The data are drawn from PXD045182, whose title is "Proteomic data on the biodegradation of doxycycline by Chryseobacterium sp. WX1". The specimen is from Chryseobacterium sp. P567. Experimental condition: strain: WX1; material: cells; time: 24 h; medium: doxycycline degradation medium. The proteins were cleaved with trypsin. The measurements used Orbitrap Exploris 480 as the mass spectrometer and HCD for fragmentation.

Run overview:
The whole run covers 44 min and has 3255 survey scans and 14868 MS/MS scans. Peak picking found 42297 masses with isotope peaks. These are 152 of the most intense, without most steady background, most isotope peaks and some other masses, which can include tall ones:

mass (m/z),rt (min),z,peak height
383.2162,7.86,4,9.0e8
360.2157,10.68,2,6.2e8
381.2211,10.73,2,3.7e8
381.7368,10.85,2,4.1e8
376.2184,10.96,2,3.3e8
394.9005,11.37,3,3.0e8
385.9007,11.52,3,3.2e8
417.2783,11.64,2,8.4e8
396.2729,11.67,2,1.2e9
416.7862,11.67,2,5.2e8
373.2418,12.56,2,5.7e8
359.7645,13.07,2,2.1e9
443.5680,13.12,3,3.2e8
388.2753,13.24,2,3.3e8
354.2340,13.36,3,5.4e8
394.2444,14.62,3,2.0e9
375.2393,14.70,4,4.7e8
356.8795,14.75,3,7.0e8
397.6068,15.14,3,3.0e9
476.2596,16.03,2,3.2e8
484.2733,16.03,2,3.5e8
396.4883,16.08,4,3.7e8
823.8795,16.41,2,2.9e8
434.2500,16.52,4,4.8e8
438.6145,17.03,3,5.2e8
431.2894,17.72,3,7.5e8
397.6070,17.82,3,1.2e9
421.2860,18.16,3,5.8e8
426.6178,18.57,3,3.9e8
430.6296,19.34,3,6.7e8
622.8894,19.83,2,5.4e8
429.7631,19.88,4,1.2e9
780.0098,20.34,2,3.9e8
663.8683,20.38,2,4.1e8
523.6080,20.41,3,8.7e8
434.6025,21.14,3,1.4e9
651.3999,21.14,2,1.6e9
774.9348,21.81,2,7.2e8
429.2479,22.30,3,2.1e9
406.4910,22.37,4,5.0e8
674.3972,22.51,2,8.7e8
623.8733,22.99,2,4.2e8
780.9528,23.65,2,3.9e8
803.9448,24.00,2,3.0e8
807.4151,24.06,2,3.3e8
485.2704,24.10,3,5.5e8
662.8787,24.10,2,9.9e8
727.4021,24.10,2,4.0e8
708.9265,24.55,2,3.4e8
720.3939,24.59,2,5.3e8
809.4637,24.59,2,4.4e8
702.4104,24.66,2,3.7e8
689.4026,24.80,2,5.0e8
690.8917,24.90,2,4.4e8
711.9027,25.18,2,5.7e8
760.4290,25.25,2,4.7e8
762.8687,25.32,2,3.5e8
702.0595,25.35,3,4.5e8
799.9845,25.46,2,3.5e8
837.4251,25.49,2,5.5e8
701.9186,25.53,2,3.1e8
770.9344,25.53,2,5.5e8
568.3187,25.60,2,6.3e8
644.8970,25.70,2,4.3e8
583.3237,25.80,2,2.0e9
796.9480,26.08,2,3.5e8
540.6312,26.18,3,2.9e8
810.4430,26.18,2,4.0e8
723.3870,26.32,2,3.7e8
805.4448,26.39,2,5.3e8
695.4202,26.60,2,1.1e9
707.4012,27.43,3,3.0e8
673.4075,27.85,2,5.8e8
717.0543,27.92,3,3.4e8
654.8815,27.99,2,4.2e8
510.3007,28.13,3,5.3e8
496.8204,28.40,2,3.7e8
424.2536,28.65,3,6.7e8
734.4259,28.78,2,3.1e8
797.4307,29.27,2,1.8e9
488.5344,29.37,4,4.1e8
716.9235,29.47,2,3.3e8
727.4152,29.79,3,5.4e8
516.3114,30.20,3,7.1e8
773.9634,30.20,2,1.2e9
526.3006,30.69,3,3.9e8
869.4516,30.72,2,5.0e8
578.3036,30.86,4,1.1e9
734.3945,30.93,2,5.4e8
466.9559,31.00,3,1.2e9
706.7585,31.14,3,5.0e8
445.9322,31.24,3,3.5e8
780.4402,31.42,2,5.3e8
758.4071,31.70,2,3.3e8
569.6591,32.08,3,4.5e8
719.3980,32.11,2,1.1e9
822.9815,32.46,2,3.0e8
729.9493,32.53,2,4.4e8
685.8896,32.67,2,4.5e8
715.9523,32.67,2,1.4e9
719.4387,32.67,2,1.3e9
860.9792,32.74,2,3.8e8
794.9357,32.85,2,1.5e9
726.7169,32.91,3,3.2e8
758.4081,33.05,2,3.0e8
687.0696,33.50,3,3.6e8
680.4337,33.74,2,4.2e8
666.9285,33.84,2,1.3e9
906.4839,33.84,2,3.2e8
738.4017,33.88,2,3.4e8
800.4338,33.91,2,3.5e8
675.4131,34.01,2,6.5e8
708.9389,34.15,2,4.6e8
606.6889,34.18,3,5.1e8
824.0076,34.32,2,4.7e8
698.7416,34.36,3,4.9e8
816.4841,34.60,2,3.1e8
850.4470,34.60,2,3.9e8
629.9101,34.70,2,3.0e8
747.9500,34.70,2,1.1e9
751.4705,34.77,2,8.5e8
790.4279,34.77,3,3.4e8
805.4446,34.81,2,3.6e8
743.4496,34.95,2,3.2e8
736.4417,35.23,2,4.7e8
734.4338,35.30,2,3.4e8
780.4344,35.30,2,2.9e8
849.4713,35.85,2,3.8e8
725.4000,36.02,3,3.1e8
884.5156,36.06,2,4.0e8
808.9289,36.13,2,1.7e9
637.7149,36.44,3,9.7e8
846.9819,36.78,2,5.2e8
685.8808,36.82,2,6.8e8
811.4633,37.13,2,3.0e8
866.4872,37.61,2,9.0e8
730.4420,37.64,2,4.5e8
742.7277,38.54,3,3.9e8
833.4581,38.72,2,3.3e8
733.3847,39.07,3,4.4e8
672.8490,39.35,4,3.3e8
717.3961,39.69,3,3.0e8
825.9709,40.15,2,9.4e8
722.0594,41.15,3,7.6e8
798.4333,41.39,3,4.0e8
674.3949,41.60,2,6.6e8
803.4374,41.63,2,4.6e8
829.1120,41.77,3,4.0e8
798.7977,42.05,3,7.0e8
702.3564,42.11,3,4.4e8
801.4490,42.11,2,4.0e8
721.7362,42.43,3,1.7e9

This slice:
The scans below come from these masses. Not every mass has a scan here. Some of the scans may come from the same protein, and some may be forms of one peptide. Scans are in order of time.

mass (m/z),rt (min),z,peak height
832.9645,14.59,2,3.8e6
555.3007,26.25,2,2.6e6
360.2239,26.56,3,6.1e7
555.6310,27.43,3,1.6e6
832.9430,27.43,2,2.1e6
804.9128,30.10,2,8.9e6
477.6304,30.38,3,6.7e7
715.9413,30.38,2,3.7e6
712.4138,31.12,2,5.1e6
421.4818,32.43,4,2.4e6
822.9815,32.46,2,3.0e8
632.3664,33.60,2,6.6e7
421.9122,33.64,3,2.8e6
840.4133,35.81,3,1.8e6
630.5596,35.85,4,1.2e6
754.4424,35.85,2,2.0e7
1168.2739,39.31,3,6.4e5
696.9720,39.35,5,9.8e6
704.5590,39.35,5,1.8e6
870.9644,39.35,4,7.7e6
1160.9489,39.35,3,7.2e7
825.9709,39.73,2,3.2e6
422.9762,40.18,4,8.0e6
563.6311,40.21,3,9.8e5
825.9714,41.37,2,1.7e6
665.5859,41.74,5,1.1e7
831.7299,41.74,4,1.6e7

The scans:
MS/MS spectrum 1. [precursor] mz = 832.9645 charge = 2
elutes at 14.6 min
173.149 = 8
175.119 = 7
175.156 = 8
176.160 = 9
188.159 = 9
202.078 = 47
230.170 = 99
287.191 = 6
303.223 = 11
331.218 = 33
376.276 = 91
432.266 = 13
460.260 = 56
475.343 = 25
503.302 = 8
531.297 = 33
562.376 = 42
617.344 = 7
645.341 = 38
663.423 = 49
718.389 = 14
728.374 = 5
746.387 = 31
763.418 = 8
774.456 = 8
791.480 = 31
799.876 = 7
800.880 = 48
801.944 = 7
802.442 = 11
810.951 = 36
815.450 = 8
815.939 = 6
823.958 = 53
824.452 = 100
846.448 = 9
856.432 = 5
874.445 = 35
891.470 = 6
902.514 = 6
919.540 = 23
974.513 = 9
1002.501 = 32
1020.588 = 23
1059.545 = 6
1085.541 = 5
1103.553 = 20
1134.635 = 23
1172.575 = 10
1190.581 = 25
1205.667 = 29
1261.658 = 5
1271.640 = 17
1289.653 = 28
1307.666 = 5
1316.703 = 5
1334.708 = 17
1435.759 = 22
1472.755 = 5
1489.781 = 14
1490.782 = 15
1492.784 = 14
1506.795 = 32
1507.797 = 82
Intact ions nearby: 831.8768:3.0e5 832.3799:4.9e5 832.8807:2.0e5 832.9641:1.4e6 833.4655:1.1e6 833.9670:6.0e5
Assignments:
230.170  whole tag
303.223  a1
331.218  b1
376.276  y1
432.266  a2
460.260  b2
475.343  y2
503.302  a3
531.297  b3
562.376  y3
617.344  a4
645.341  b4
663.423  y4
718.389  a5
728.374  b5-H2O
746.387  b5
774.456  y5-NH3
791.480  y5
823.958  parent-H2O 2+
824.452  parent-NH3 2+
846.448  a6
856.432  b6-H2O
874.445  b6
902.514  y6-NH3
919.540  y6
974.513  a7
1002.501  b7
1020.588  y7
1085.541  b8-H2O
1103.553  b8
1134.635  y8
1172.575  b9-H2O
1190.581  b9
1205.667  y9
1261.658  a10
1271.640  b10-H2O
1289.653  b10
1316.703  y10-H2O
1334.708  y10
ID: [TMT6plex]-TEANTQQTSVK[TMT6plex]
Confidence in the match: 99%

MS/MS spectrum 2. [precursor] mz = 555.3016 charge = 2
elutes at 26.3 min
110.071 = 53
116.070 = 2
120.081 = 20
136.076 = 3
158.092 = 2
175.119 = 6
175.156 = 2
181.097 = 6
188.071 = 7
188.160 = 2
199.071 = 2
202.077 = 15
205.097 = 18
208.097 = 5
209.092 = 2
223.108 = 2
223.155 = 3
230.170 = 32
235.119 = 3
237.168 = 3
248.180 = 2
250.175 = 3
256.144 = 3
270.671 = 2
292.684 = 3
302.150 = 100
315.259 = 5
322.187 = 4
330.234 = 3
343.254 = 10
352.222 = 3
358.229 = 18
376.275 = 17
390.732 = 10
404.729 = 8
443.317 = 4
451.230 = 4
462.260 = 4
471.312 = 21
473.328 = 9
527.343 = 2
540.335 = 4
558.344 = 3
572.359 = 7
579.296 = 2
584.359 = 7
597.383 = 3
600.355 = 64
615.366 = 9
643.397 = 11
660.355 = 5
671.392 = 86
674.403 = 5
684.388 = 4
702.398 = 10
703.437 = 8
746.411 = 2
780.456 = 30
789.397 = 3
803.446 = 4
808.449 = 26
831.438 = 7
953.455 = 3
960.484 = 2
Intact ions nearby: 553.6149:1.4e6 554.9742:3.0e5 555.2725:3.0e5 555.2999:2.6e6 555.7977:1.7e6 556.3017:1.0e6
Assignments:
110.071  imm(H)
205.097  y1
230.170  whole tag
235.119  HP internal
302.150  y2
330.234  a1
358.229  b1
404.729  b5 2+
443.317  a2
451.230  LEAH internal
471.312  b2
572.359  a3
600.355  b3
643.397  a4
671.392  b4
780.456  a5
808.449  b5
ID: [TMT6plex]-QLEAHPW
Confidence in the match: 98%

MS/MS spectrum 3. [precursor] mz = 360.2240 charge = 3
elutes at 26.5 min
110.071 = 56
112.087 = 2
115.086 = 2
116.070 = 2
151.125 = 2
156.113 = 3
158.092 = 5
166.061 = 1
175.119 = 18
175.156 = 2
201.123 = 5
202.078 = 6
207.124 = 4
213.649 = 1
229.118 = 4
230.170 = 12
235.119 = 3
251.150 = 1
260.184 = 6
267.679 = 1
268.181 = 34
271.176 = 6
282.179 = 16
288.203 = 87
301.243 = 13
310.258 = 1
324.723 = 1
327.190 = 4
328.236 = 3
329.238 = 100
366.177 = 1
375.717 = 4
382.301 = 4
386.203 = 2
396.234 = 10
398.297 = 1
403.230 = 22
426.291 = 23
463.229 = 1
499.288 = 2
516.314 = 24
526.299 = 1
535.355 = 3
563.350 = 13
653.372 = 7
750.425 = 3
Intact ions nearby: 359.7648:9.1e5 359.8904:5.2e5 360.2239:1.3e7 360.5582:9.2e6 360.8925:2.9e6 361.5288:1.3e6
Assignments:
110.071  imm(H)
112.087  imm(R-NH3)
158.092  y1-NH3
175.119  y1
201.123  LD-CO internal
207.124  PH-CO internal
229.118  LD internal
230.170  whole tag
235.119  PH internal
251.150  HL internal
271.176  y2-NH3
282.179  b3 2+
288.203  y2
301.243  a1
327.190  y5 2+
329.238  b1
366.177  HLD internal
375.717  y6 2+
386.203  y3-NH3
396.234  b5 2+
398.297  a2
403.230  y3
426.291  b2
463.229  PHLD internal
499.288  y4-NH3
516.314  y4
535.355  a3
563.350  b3
653.372  y5
750.425  y6
ID: [TMT6plex]-VPHLDLR
Confidence in the match: 99%

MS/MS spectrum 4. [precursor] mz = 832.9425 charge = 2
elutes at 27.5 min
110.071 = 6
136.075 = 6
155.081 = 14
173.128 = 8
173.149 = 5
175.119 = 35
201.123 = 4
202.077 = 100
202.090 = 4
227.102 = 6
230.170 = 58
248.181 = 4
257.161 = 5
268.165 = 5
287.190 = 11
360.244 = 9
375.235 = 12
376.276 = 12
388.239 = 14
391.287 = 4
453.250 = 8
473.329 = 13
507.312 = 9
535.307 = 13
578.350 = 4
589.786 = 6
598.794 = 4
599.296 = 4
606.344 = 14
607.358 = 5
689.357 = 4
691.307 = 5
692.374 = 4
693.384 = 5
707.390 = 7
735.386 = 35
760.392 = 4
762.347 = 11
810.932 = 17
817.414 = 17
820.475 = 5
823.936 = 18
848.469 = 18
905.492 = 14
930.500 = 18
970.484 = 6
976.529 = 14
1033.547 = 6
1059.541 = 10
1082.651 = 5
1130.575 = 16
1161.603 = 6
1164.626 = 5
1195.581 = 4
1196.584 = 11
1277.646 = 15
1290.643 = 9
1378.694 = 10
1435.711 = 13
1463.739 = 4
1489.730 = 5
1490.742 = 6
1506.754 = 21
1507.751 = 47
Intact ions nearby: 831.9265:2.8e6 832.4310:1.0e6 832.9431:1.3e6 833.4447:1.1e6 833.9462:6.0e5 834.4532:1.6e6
Assignments:
173.128  TV-CO internal
175.119  y1
201.123  TV internal
230.170  whole tag
257.161  y2-NH3
287.190  b1
360.244  a2
375.235  y3
388.239  b2
507.312  a3
535.307  b3
578.350  a4
606.344  b4
689.357  y6
707.390  a5
735.386  b5
760.392  y7
817.414  y8
820.475  a6
823.936  parent-H2O 2+
848.469  b6
905.492  b7
930.500  y9
976.529  b8
1033.547  b9
1059.541  y10
1130.575  y11
1161.603  b10
1277.646  y12
1290.643  b11
1378.694  y13
ID: [TMT6plex]-GTFAEIGAGQETVR
Confidence in the match: 99%

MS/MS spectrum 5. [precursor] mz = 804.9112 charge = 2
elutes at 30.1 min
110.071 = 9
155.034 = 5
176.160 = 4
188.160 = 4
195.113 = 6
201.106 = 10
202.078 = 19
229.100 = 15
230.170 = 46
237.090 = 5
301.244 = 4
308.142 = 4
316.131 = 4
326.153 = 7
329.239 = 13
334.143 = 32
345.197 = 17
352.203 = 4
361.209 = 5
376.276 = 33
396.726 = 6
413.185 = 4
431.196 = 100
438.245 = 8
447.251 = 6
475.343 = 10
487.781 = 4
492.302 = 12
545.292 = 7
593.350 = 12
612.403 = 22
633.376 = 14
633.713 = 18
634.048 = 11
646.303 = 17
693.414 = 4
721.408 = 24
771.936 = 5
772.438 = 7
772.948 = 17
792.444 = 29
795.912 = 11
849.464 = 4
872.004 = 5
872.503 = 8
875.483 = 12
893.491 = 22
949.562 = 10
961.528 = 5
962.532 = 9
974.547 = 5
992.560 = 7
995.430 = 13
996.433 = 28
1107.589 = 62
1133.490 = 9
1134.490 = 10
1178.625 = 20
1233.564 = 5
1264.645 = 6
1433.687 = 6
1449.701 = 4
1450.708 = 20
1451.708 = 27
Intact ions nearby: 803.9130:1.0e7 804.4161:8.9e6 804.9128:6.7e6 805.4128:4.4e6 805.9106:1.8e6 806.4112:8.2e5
Assignments:
195.113  PP internal
201.106  PM-CO internal
229.100  PM internal
230.170  whole tag
237.090  y2
301.244  a1
316.131  y3-H2O
326.153  PPM internal
329.239  b1
334.143  y3
413.185  y4-H2O
431.196  y4
492.302  b2
593.350  b3
693.414  a4
721.408  b4
792.444  b5
795.912  parent-H2O 2+
875.483  b6-H2O
893.491  b6
974.547  b7-H2O
992.560  b7
1107.589  b8
1178.625  b9
ID: [TMT6plex]-VYTQATVDAPPMS
Confidence in the match: 99%

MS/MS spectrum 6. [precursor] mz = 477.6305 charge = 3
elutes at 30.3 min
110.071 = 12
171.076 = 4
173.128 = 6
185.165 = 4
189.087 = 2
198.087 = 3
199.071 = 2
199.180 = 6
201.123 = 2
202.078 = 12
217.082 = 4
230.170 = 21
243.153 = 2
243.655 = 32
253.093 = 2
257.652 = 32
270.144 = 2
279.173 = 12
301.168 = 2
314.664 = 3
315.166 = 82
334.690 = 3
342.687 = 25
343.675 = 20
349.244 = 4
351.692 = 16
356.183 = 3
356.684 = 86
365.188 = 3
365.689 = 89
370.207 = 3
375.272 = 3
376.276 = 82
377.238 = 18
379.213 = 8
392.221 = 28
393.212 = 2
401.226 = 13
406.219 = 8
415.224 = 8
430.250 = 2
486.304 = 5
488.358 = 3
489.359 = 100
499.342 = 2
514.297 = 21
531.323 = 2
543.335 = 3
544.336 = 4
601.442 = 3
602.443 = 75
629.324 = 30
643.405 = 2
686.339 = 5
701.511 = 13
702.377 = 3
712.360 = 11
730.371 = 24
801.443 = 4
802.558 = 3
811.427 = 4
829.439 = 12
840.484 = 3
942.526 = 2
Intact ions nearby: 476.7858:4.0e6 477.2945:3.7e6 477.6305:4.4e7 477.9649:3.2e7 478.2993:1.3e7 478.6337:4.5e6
Assignments:
110.071  imm(H)
173.128  TV-CO internal
189.087  DT-CO internal
199.071  DT-H2O internal
201.123  TV internal
217.082  DT internal
230.170  whole tag
253.093  HD internal
257.652  b2 2+
315.166  b3 2+
349.244  a1
356.684  b4-H2O 2+
365.689  b4 2+
376.276  y1
377.238  b1
406.219  b5-H2O 2+
415.224  b5 2+
486.304  a2
489.359  y2
514.297  b2
602.443  y3
629.324  b3
701.511  y4
702.377  a4
712.360  b4-H2O
730.371  b4
801.443  a5
802.558  y5
811.427  b5-H2O
829.439  b5
942.526  b6
ID: [TMT6plex]-FHDTVLLK[TMT6plex]
Confidence in the match: 99%

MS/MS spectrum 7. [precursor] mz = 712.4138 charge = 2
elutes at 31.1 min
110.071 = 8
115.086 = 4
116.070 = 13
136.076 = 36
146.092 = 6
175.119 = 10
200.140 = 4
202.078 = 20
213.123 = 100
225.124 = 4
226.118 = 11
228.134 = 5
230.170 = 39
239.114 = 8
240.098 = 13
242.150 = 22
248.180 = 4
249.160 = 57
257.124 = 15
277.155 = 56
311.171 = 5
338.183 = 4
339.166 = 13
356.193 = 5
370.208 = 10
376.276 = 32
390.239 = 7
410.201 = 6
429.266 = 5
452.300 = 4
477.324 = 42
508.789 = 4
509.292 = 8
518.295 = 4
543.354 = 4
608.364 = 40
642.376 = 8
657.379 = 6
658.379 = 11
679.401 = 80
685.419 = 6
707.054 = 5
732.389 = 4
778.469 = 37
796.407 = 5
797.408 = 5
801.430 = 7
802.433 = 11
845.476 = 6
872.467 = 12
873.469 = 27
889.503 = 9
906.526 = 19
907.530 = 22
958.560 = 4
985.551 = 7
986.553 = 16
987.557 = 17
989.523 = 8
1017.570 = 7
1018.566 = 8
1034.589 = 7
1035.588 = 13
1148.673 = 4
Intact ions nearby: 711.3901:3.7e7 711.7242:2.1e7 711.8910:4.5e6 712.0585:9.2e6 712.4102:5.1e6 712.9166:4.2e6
Assignments:
136.076  imm(Y)
200.140  QV-CO internal
228.134  QV internal
230.170  whole tag
242.150  IQ internal
249.160  a2
257.124  QQ internal
277.155  b2
356.193  QQV internal
370.208  IQQ internal
376.276  y1
390.239  b3
477.324  y2
508.789  y7-H2O 2+
518.295  b4
608.364  y3
679.401  y4
778.469  y5
889.503  y6-NH3
906.526  y6
907.530  y6 13C
1034.589  y7
ID: YLIQQVAMTK[TMT6plex]
Confidence in the match: 99%

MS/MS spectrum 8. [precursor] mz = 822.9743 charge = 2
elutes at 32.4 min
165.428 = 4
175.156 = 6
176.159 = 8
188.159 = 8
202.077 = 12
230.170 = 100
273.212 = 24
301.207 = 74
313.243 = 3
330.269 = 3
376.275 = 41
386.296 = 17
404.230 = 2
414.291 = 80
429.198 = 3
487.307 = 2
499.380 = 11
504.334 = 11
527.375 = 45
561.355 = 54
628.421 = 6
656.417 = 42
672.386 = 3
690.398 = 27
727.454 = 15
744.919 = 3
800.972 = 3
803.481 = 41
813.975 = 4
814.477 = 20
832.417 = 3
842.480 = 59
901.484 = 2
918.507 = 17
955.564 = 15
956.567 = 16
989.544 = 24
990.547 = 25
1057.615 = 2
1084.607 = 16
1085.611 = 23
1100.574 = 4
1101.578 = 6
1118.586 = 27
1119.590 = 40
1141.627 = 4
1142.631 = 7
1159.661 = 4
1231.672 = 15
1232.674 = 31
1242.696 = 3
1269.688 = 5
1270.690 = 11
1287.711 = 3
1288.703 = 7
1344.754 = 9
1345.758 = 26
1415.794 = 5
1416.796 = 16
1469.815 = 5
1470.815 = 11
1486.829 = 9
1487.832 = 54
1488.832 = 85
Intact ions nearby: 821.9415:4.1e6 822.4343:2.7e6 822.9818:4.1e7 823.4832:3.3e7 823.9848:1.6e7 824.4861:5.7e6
Assignments:
230.170  whole tag
273.212  a1
301.207  b1
376.275  y1
386.296  a2
414.291  b2
429.198  IEAD internal
487.307  y2-NH3
499.380  a3
504.334  y2
527.375  b3
561.355  y3
628.421  a4
656.417  b4
672.386  y4-H2O
690.398  y4
727.454  b5
803.481  y5
813.975  parent-H2O 2+
842.480  b6
901.484  y6-NH3
918.507  y6
955.564  b7
956.567  b7 13C
989.544  y7
990.547  y7 13C
1084.607  b8
1100.574  y8-H2O
1118.586  y8
1141.627  b9
1231.672  y9
1269.688  b10
1344.754  y10
ID: [TMT6plex]-ALIEADIEGQK[TMT6plex]
Confidence in the match: 90%

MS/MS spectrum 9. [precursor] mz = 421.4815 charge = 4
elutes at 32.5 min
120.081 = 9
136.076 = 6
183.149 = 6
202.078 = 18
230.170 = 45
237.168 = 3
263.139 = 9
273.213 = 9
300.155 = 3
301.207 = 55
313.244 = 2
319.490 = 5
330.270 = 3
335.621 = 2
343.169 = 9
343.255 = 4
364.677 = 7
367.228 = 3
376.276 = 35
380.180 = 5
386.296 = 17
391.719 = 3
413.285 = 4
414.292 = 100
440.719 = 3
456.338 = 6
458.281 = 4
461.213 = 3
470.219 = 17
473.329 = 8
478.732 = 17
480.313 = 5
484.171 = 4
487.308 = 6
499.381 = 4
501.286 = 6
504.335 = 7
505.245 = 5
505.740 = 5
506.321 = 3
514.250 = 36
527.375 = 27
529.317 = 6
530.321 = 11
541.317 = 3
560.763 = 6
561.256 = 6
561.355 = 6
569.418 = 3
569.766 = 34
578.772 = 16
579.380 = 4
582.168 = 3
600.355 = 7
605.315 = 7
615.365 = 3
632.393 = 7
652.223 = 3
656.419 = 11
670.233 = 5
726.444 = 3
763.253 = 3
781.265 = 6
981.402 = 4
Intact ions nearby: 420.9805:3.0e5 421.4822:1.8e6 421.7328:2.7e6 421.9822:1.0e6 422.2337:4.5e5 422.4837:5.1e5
Compared with scan 8, the neutral mass is about 37.96 Da heavier. Recurring here: scan 8's b1, b2, b3, b4, y1, y2 and y3.
Assignments:
230.170  whole tag
273.213  a1
300.155  ADI internal
301.207  b1
364.677  y4 2+
376.276  y1
386.296  a2
414.292  b2
470.219  y6-NH3 2+
478.732  y6 2+
487.308  y2-NH3
499.381  a3
504.335  y2
505.245  y7-H2O 2+
505.740  y7-NH3 2+
514.250  y7 2+
527.375  b3
561.355  y3
569.766  y8-H2O 2+
578.772  y8 2+
656.419  b4
ID: [TMT6plex]-ALIEADIEGQK[TMT6plex] + a calcium ion in place of two protons (+37.947 Da) (site open)
Confidence in the match: 90%

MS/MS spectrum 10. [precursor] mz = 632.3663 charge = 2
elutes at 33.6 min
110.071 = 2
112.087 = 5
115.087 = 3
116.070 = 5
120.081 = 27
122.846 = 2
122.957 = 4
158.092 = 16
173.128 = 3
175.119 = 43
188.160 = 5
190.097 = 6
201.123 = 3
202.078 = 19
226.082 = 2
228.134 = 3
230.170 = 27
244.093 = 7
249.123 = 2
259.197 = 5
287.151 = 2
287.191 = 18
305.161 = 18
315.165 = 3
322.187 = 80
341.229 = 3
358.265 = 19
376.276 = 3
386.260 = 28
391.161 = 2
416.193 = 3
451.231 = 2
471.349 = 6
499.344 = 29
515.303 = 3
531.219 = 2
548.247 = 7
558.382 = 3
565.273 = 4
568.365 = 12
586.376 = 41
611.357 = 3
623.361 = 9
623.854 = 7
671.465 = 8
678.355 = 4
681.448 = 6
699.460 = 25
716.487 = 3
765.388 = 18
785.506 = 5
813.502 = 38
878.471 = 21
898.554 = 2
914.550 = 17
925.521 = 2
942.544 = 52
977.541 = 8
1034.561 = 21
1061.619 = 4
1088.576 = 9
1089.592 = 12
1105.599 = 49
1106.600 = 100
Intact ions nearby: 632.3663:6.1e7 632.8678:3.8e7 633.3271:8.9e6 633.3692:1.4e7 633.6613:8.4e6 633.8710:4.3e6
Assignments:
112.087  imm(R-NH3)
120.081  imm(F)
158.092  y1-NH3
173.128  IS-CO internal
175.119  y1
201.123  IS internal
226.082  NE-H2O internal
228.134  LN internal
230.170  whole tag
244.093  NE internal
259.197  a1
287.191  b1
305.161  y2-NH3
315.165  SLN internal
322.187  y2
358.265  a2
386.260  b2
391.161  NEF internal
451.231  y3
471.349  a3
499.344  b3
548.247  y4-NH3
558.382  a4
565.273  y4
568.365  b4-H2O
586.376  b4
623.361  parent-H2O 2+
623.854  parent-NH3 2+
671.465  a5
678.355  y5
681.448  b5-H2O
699.460  b5
765.388  y6
785.506  a6
813.502  b6
878.471  y7
914.550  a7
925.521  b7-NH3
942.544  b7
977.541  y8
ID: [TMT6plex]-GVISLNEFR
Confidence in the match: 99%

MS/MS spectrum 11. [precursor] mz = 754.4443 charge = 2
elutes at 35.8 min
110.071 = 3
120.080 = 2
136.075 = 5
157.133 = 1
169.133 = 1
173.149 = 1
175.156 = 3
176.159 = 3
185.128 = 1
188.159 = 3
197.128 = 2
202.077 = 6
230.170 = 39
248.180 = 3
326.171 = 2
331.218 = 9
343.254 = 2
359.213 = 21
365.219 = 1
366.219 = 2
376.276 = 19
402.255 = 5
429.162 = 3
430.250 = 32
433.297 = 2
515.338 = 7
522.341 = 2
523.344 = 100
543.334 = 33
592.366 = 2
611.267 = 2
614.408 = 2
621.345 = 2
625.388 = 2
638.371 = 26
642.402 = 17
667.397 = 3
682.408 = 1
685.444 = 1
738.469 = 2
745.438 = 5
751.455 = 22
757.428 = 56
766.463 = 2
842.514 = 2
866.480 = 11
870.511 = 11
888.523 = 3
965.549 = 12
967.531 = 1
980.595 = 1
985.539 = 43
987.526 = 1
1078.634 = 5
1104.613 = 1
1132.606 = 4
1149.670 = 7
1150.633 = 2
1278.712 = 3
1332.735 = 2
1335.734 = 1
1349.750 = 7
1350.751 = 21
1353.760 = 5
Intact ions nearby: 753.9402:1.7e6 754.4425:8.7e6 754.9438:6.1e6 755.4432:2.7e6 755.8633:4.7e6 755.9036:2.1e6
Assignments:
120.080  imm(F)
157.133  AI-CO internal
185.128  AI internal
230.170  whole tag
331.218  a1
359.213  b1
376.276  y1
402.255  a2
430.250  b2
515.338  a3
523.344  y2
543.334  b3
614.408  a4
621.345  y3-NH3
638.371  y3
642.402  b4
745.438  parent-H2O 2+
751.455  y4
757.428  b5
842.514  a6
866.480  y5
870.511  b6
965.549  y6
967.531  b7-H2O
985.539  b7
1078.634  y7
1104.613  a8
1132.606  b8
1149.670  y8
ID: [TMT6plex]-EAIVDIN[Deamidated]FK[TMT6plex]
Confidence in the match: 99%

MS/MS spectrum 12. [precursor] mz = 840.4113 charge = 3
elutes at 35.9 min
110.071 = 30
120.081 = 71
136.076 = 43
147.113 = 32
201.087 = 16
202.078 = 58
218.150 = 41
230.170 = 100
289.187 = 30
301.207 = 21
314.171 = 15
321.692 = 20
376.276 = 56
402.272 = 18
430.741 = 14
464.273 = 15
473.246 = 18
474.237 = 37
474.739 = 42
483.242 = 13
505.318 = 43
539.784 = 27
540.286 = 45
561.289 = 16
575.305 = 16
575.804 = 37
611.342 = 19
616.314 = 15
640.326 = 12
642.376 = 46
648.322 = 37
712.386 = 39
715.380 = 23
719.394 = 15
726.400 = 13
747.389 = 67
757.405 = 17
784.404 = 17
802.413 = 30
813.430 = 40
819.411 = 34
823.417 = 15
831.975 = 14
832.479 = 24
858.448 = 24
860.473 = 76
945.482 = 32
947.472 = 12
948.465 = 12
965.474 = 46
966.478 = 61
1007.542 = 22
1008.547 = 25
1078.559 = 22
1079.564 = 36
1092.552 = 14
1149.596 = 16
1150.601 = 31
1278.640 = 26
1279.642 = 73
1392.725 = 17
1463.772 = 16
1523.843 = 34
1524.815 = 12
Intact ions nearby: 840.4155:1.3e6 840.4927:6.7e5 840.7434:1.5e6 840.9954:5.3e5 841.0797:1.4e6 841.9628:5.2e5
Assignments:
110.071  imm(H)
120.081  imm(F)
230.170  whole tag
321.692  y3 2+
376.276  y1
473.246  y6 2+
505.318  y2
561.289  b3
642.376  y3
648.322  b4
719.394  a5
747.389  b5
757.405  y4
832.479  a6
858.448  y5
860.473  b6
945.482  y6
1007.542  b7
1008.547  b7 13C
1092.552  y7
ID: [TMT6plex]-MAESVLFSGM[Oxidation]EFSTDHEK[TMT6plex]
Confidence in the match: 99%

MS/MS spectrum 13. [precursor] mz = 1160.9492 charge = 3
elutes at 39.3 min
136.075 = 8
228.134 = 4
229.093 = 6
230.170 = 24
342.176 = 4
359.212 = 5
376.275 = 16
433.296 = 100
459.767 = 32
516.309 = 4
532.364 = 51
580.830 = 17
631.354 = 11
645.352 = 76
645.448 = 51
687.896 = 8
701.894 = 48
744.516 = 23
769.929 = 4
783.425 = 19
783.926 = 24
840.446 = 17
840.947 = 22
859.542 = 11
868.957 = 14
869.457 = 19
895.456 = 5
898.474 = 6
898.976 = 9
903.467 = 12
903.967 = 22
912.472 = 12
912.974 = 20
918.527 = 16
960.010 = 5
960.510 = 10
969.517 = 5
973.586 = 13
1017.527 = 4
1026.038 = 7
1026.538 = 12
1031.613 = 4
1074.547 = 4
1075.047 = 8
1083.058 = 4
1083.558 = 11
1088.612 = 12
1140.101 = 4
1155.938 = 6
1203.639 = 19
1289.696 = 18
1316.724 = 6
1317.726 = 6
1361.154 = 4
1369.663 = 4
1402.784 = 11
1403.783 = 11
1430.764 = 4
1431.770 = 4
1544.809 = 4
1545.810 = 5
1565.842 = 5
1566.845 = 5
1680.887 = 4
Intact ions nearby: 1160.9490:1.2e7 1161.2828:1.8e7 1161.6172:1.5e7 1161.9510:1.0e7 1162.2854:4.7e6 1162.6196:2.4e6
Assignments:
136.075  imm(Y)
228.134  LN internal
229.093  NN internal
230.170  whole tag
342.176  LNN internal
359.212  b1
376.275  y1
433.296  y2
459.767  b4 2+
516.309  b5 2+
532.364  y3
580.830  b6 2+
645.352  b7 2+
645.448  y4
701.894  b8 2+
744.516  y5
783.425  b9 2+
783.926  b9 2+ 13C
840.446  b10 2+
840.947  b10 2+ 13C
859.542  y6
868.957  b11 2+
869.457  b11 2+ 13C
903.467  b12-H2O 2+
903.967  b12-NH3 2+
912.472  b12 2+
912.974  b12 2+ 13C
918.527  b4
960.010  b13-H2O 2+
960.510  b13-NH3 2+
973.586  y7
1017.527  b14-NH3 2+
1026.038  b14 2+
1026.538  b14 2+ 13C
1031.613  b5
1074.547  b15-NH3 2+
1075.047  b15-NH3 2+ 13C
1083.058  b15 2+
1083.558  b15 2+ 13C
1088.612  y8
1203.639  y9
1289.696  b7
1316.724  y10
1317.726  y10 13C
1402.784  b8
1403.783  b8 13C
1430.764  y11
1431.770  y11 13C
1544.809  y12
1545.810  y12 13C
1565.842  b9
1566.845  b9 13C
ID: [TMT6plex]-EK[TMT6plex]SDLEEIYNGSLNNLDDNDVLVGK[TMT6plex]
Confidence in the match: 99%

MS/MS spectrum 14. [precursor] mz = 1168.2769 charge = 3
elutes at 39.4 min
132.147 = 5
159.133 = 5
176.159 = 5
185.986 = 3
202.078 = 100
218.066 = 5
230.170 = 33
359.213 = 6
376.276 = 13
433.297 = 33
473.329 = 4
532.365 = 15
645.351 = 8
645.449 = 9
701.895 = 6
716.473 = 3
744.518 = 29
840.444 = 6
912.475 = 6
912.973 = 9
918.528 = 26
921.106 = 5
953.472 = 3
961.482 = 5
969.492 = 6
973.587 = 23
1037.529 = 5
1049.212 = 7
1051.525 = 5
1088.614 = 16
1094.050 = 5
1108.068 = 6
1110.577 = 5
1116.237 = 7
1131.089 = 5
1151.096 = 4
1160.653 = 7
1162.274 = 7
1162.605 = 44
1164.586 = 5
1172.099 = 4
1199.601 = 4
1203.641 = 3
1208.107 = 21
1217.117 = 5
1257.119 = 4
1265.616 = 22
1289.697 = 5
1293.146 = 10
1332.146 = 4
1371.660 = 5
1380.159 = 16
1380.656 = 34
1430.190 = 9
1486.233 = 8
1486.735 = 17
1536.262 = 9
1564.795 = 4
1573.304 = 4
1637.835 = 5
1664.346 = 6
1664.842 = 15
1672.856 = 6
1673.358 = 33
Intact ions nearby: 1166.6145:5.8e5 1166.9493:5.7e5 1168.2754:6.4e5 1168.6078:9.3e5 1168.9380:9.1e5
Assignments: none made
ID: unknown

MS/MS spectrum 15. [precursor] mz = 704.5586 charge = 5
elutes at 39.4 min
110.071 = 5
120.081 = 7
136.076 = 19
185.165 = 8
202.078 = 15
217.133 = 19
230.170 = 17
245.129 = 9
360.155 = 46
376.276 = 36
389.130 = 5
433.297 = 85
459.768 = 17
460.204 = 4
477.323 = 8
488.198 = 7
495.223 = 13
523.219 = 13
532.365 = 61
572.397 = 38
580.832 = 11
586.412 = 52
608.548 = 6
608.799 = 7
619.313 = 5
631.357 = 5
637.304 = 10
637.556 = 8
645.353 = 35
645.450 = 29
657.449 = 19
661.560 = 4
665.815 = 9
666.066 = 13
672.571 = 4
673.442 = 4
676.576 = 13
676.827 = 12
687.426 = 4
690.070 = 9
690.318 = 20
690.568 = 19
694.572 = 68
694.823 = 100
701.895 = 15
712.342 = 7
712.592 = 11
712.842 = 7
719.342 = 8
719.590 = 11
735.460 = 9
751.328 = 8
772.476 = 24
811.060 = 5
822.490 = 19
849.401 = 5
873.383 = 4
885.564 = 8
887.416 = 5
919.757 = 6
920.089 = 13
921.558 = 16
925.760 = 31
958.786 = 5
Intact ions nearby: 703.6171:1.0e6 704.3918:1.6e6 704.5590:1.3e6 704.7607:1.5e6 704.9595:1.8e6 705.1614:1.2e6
Assignments:
136.076  imm(Y)
230.170  whole tag
376.276  y1
433.297  y2
459.768  b4 2+
532.365  y3
580.832  b6 2+
645.353  b7 2+
645.450  y4
701.895  b8 2+
ID: [TMT6plex]-EK[TMT6plex]SDLEEIYNGSLNNLDDNDVLVGK[TMT6plex] plus a calcium ion in place of two protons (+37.947 Da), site not determined
Confidence in the match: 40%

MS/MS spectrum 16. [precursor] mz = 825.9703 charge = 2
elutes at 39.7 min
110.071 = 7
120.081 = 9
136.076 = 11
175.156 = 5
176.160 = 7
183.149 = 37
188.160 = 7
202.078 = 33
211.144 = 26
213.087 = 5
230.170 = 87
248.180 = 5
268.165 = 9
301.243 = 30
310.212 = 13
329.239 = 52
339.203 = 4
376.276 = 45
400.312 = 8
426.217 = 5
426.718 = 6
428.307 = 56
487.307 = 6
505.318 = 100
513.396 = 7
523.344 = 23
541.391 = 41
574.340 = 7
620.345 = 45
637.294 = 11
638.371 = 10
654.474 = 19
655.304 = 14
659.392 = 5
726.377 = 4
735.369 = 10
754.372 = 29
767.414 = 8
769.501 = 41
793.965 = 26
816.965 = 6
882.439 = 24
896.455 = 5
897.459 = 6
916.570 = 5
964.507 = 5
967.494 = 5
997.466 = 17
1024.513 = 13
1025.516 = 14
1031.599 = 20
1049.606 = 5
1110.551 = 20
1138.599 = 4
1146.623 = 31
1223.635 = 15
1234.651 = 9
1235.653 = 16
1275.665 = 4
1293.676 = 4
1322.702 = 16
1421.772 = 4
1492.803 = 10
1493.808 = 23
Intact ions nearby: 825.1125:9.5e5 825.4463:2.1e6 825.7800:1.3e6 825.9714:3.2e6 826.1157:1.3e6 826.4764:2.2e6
Assignments:
120.081  imm(F)
230.170  whole tag
301.243  a1
329.239  b1
376.276  y1
400.312  a2
428.307  b2
487.307  y2-H2O
505.318  y2
513.396  a3
541.391  b3
620.345  y3
654.474  b4
735.369  y4
769.501  b5
816.965  parent-H2O 2+
882.439  y5
916.570  b6
997.466  y6
1031.599  b7
1110.551  y7
1146.623  b8
1223.635  y8
1275.665  b9
1322.702  y9
ID: [TMT6plex]-VVILDFDDEK[TMT6plex]
Confidence in the match: 99%

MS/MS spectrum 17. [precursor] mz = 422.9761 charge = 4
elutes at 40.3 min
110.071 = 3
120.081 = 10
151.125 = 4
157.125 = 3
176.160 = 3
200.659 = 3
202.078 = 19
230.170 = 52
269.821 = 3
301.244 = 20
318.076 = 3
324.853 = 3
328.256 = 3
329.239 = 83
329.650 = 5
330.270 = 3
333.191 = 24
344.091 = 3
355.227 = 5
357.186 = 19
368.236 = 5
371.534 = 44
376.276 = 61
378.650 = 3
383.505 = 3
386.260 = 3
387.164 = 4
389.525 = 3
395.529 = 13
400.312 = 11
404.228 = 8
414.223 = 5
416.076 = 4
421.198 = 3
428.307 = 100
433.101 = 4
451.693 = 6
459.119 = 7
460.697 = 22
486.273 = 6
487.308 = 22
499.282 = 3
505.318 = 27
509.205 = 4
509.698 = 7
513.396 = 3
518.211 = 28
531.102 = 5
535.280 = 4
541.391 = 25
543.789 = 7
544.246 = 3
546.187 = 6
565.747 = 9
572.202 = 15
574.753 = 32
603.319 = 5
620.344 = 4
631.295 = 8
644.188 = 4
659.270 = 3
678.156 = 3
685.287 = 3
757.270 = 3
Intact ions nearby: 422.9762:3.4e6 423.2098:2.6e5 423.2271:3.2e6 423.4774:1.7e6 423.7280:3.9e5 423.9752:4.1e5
Compared with scan 16, this peptide measures about 37.95 Da heavier. Recurring here: that scan's b1, b2, b3 and y1.
Assignments:
120.081  imm(F)
230.170  whole tag
301.244  a1
329.239  b1
329.650  y3 2+
376.276  y1
378.650  y4-NH3 2+
387.164  y4 2+
400.312  a2
428.307  b2
451.693  y5-H2O 2+
460.697  y5 2+
509.205  y6-H2O 2+
509.698  y6-NH3 2+
513.396  a3
518.211  y6 2+
541.391  b3
565.747  y7-H2O 2+
574.753  y7 2+
631.295  y8 2+
ID: [TMT6plex]-VVILDFDDEK[TMT6plex] and a calcium ion in place of two protons (+37.947 Da), position not fixed by the fragments
Confidence in the match: 90%

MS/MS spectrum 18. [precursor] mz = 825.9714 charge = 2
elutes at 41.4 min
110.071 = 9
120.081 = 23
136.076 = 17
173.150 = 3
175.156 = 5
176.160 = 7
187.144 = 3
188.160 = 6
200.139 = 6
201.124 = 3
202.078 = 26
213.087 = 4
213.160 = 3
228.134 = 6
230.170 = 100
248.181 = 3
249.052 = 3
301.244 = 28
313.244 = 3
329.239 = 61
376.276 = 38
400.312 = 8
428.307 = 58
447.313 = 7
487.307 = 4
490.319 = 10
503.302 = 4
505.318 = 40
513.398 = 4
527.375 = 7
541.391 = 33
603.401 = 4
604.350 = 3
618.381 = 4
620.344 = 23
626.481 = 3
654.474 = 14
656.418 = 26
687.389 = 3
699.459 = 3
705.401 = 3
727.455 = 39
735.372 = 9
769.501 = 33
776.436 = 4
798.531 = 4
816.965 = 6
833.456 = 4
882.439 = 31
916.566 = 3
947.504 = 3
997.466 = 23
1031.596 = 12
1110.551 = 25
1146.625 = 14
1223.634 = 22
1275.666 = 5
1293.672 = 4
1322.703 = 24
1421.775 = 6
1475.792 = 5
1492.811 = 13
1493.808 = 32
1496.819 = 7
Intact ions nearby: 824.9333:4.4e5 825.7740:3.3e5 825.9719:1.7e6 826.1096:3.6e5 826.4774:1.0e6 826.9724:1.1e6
The same precursor as scan 16, but 2 min later. The peaks in common include scan 16's y2, y3, y4, y5, y6, y7, y8 and y9.
Assignments:
120.081  imm(F)
213.160  VI internal
230.170  whole tag
301.244  a1
329.239  b1
376.276  y1
400.312  a2
428.307  b2
487.307  y2-H2O
505.318  y2
513.398  a3
541.391  b3
620.344  y3
626.481  a4
654.474  b4
735.372  y4
769.501  b5
816.965  parent-H2O 2+
882.439  y5
916.566  b6
997.466  y6
1031.596  b7
1110.551  y7
1146.625  b8
1223.634  y8
1275.666  b9
1322.703  y9
ID: [TMT6plex]-VVILDFDDEK[TMT6plex]
Confidence in the match: 99%

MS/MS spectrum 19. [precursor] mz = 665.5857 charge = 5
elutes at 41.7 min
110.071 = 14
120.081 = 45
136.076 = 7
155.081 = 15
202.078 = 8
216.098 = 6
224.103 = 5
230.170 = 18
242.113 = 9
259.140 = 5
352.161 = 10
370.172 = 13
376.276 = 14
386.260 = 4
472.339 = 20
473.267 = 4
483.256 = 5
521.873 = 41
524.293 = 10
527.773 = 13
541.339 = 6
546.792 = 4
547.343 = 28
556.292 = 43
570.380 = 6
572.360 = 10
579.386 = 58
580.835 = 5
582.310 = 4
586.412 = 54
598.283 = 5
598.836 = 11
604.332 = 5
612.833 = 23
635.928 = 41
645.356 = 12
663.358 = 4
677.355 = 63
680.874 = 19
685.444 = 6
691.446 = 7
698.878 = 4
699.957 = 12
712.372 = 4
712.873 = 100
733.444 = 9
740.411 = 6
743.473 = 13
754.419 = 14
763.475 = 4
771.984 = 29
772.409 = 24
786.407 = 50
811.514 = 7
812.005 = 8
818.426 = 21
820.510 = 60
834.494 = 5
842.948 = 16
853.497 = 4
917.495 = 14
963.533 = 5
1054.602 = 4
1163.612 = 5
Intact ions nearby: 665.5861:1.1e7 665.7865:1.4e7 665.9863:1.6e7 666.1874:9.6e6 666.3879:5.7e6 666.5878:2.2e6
Assignments:
110.071  imm(H)
120.081  imm(F)
155.081  PG internal
216.098  SQ internal
224.103  PGS-H2O internal
230.170  whole tag
242.113  PGS internal
352.161  DVH internal
370.172  PGSQ internal
376.276  y1
472.339  y4 2+
483.256  PGSQI internal
521.873  y5 2+
547.343  y11 3+
556.292  b9 2+
570.380  y6-H2O 2+
572.360  DVK[TMT6plex] internal
579.386  y6 2+
586.412  y3
598.283  PGSQID internal
604.332  b4
612.833  b10 2+
635.928  y7 2+
677.355  b11 2+
685.444  IDVK[TMT6plex] internal
691.446  y8-NH3 2+
699.957  y8 2+
712.873  b12 2+
743.473  y9 2+
763.475  y10-NH3 2+
771.984  y10 2+
786.407  b13 2+
818.426  b6
820.510  y11 2+
842.948  b14 2+
853.497  b7-CH4SO
917.495  b7
ID: [TMT6plex]-GGM[Oxidation]IVDVHGIEAFLPGSQIDVK[TMT6plex]PIK[TMT6plex]
Confidence in the match: 99%

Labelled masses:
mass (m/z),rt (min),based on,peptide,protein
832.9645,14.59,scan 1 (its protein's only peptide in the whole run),[TMT6plex]-TEANTQQTSVK[TMT6plex],MFS transporter (A0A411DQ34) (rests on one peptide)
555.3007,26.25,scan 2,[TMT6plex]-QLEAHPW,Small ribosomal subunit protein bS1 (A0A0N1KSP9)
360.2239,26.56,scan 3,[TMT6plex]-VPHLDLR,mqo
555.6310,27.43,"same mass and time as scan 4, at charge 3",[TMT6plex]-GTFAEIGAGQETVR,TonB-dependent receptor (A0A411DQR5)
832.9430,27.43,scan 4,[TMT6plex]-GTFAEIGAGQETVR,TonB-dependent receptor (A0A411DQR5)
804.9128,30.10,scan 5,[TMT6plex]-VYTQATVDAPPMS,mqo
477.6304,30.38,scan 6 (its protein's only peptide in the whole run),[TMT6plex]-FHDTVLLK[TMT6plex],Cyanophycinase (A0A411DQF2) (rests on one peptide)
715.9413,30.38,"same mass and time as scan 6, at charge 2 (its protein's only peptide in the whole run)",[TMT6plex]-FHDTVLLK[TMT6plex],Cyanophycinase (A0A411DQF2) (rests on one peptide)
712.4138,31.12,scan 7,YLIQQVAMTK[TMT6plex],mqo
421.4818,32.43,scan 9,"[TMT6plex]-ALIEADIEGQK[TMT6plex], carrying a calcium ion in place of two protons (+37.947 Da) at an undetermined site",Small ribosomal subunit protein bS1 (A0A0N1KSP9)
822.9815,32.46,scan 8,[TMT6plex]-ALIEADIEGQK[TMT6plex],Small ribosomal subunit protein bS1 (A0A0N1KSP9)
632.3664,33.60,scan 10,[TMT6plex]-GVISLNEFR,Small ribosomal subunit protein bS1 (A0A0N1KSP9)
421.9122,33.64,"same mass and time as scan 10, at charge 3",[TMT6plex]-GVISLNEFR,Small ribosomal subunit protein bS1 (A0A0N1KSP9)
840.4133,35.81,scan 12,[TMT6plex]-MAESVLFSGM[Oxidation]EFSTDHEK[TMT6plex],mqo
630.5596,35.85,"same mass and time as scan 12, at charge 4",[TMT6plex]-MAESVLFSGM[Oxidation]EFSTDHEK[TMT6plex],mqo
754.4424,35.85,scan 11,[TMT6plex]-EAIVDIN[Deamidated]FK[TMT6plex],Small ribosomal subunit protein bS1 (A0A0N1KSP9)
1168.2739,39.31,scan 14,no label,-
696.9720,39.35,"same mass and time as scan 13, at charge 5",[TMT6plex]-EK[TMT6plex]SDLEEIYNGSLNNLDDNDVLVGK[TMT6plex],Small ribosomal subunit protein bS1 (A0A0N1KSP9)
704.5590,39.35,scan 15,"[TMT6plex]-EK[TMT6plex]SDLEEIYNGSLNNLDDNDVLVGK[TMT6plex], carrying a calcium ion in place of two protons (+37.947 Da) at an undetermined site (only a guess)","Small ribosomal subunit protein bS1 (A0A0N1KSP9), if the peptide is right"
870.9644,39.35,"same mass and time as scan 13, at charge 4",[TMT6plex]-EK[TMT6plex]SDLEEIYNGSLNNLDDNDVLVGK[TMT6plex],Small ribosomal subunit protein bS1 (A0A0N1KSP9)
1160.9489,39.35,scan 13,[TMT6plex]-EK[TMT6plex]SDLEEIYNGSLNNLDDNDVLVGK[TMT6plex],Small ribosomal subunit protein bS1 (A0A0N1KSP9)
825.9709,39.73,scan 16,[TMT6plex]-VVILDFDDEK[TMT6plex],Small ribosomal subunit protein bS1 (A0A0N1KSP9)
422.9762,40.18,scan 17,"[TMT6plex]-VVILDFDDEK[TMT6plex] plus a calcium ion in place of two protons (+37.947 Da), site not determined",Small ribosomal subunit protein bS1 (A0A0N1KSP9)
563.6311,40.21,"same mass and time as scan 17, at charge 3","[TMT6plex]-VVILDFDDEK[TMT6plex] and a calcium ion in place of two protons (+37.947 Da), position not fixed by the fragments",Small ribosomal subunit protein bS1 (A0A0N1KSP9)
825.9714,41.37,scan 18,[TMT6plex]-VVILDFDDEK[TMT6plex],Small ribosomal subunit protein bS1 (A0A0N1KSP9)
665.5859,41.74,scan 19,[TMT6plex]-GGM[Oxidation]IVDVHGIEAFLPGSQIDVK[TMT6plex]PIK[TMT6plex],Small ribosomal subunit protein bS1 (A0A0N1KSP9)
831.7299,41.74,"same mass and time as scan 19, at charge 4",[TMT6plex]-GGM[Oxidation]IVDVHGIEAFLPGSQIDVK[TMT6plex]PIK[TMT6plex],Small ribosomal subunit protein bS1 (A0A0N1KSP9)

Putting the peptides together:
- Scans 2, 8, 9, 10, 11, 13, 16, 17, 18 and 19: 7 peptides of Small ribosomal subunit protein bS1 (AOB46_04880, A0A0N1KSP9, Chryseobacterium indologenes). These scans cover residues 37-61, 69-77, 80-88, 149-173, 203-213, 274-283 and 292-298 of its 596 residues. Scan 15 may belong here too.
- Scans 3, 5, 7 and 12: 4 peptides of Probable malate:quinone oxidoreductase (mqo, A0A411DPT8, Chryseobacterium indologenes). These scans cover residues 142-159, 294-313 and 367-376 of its 501 residues.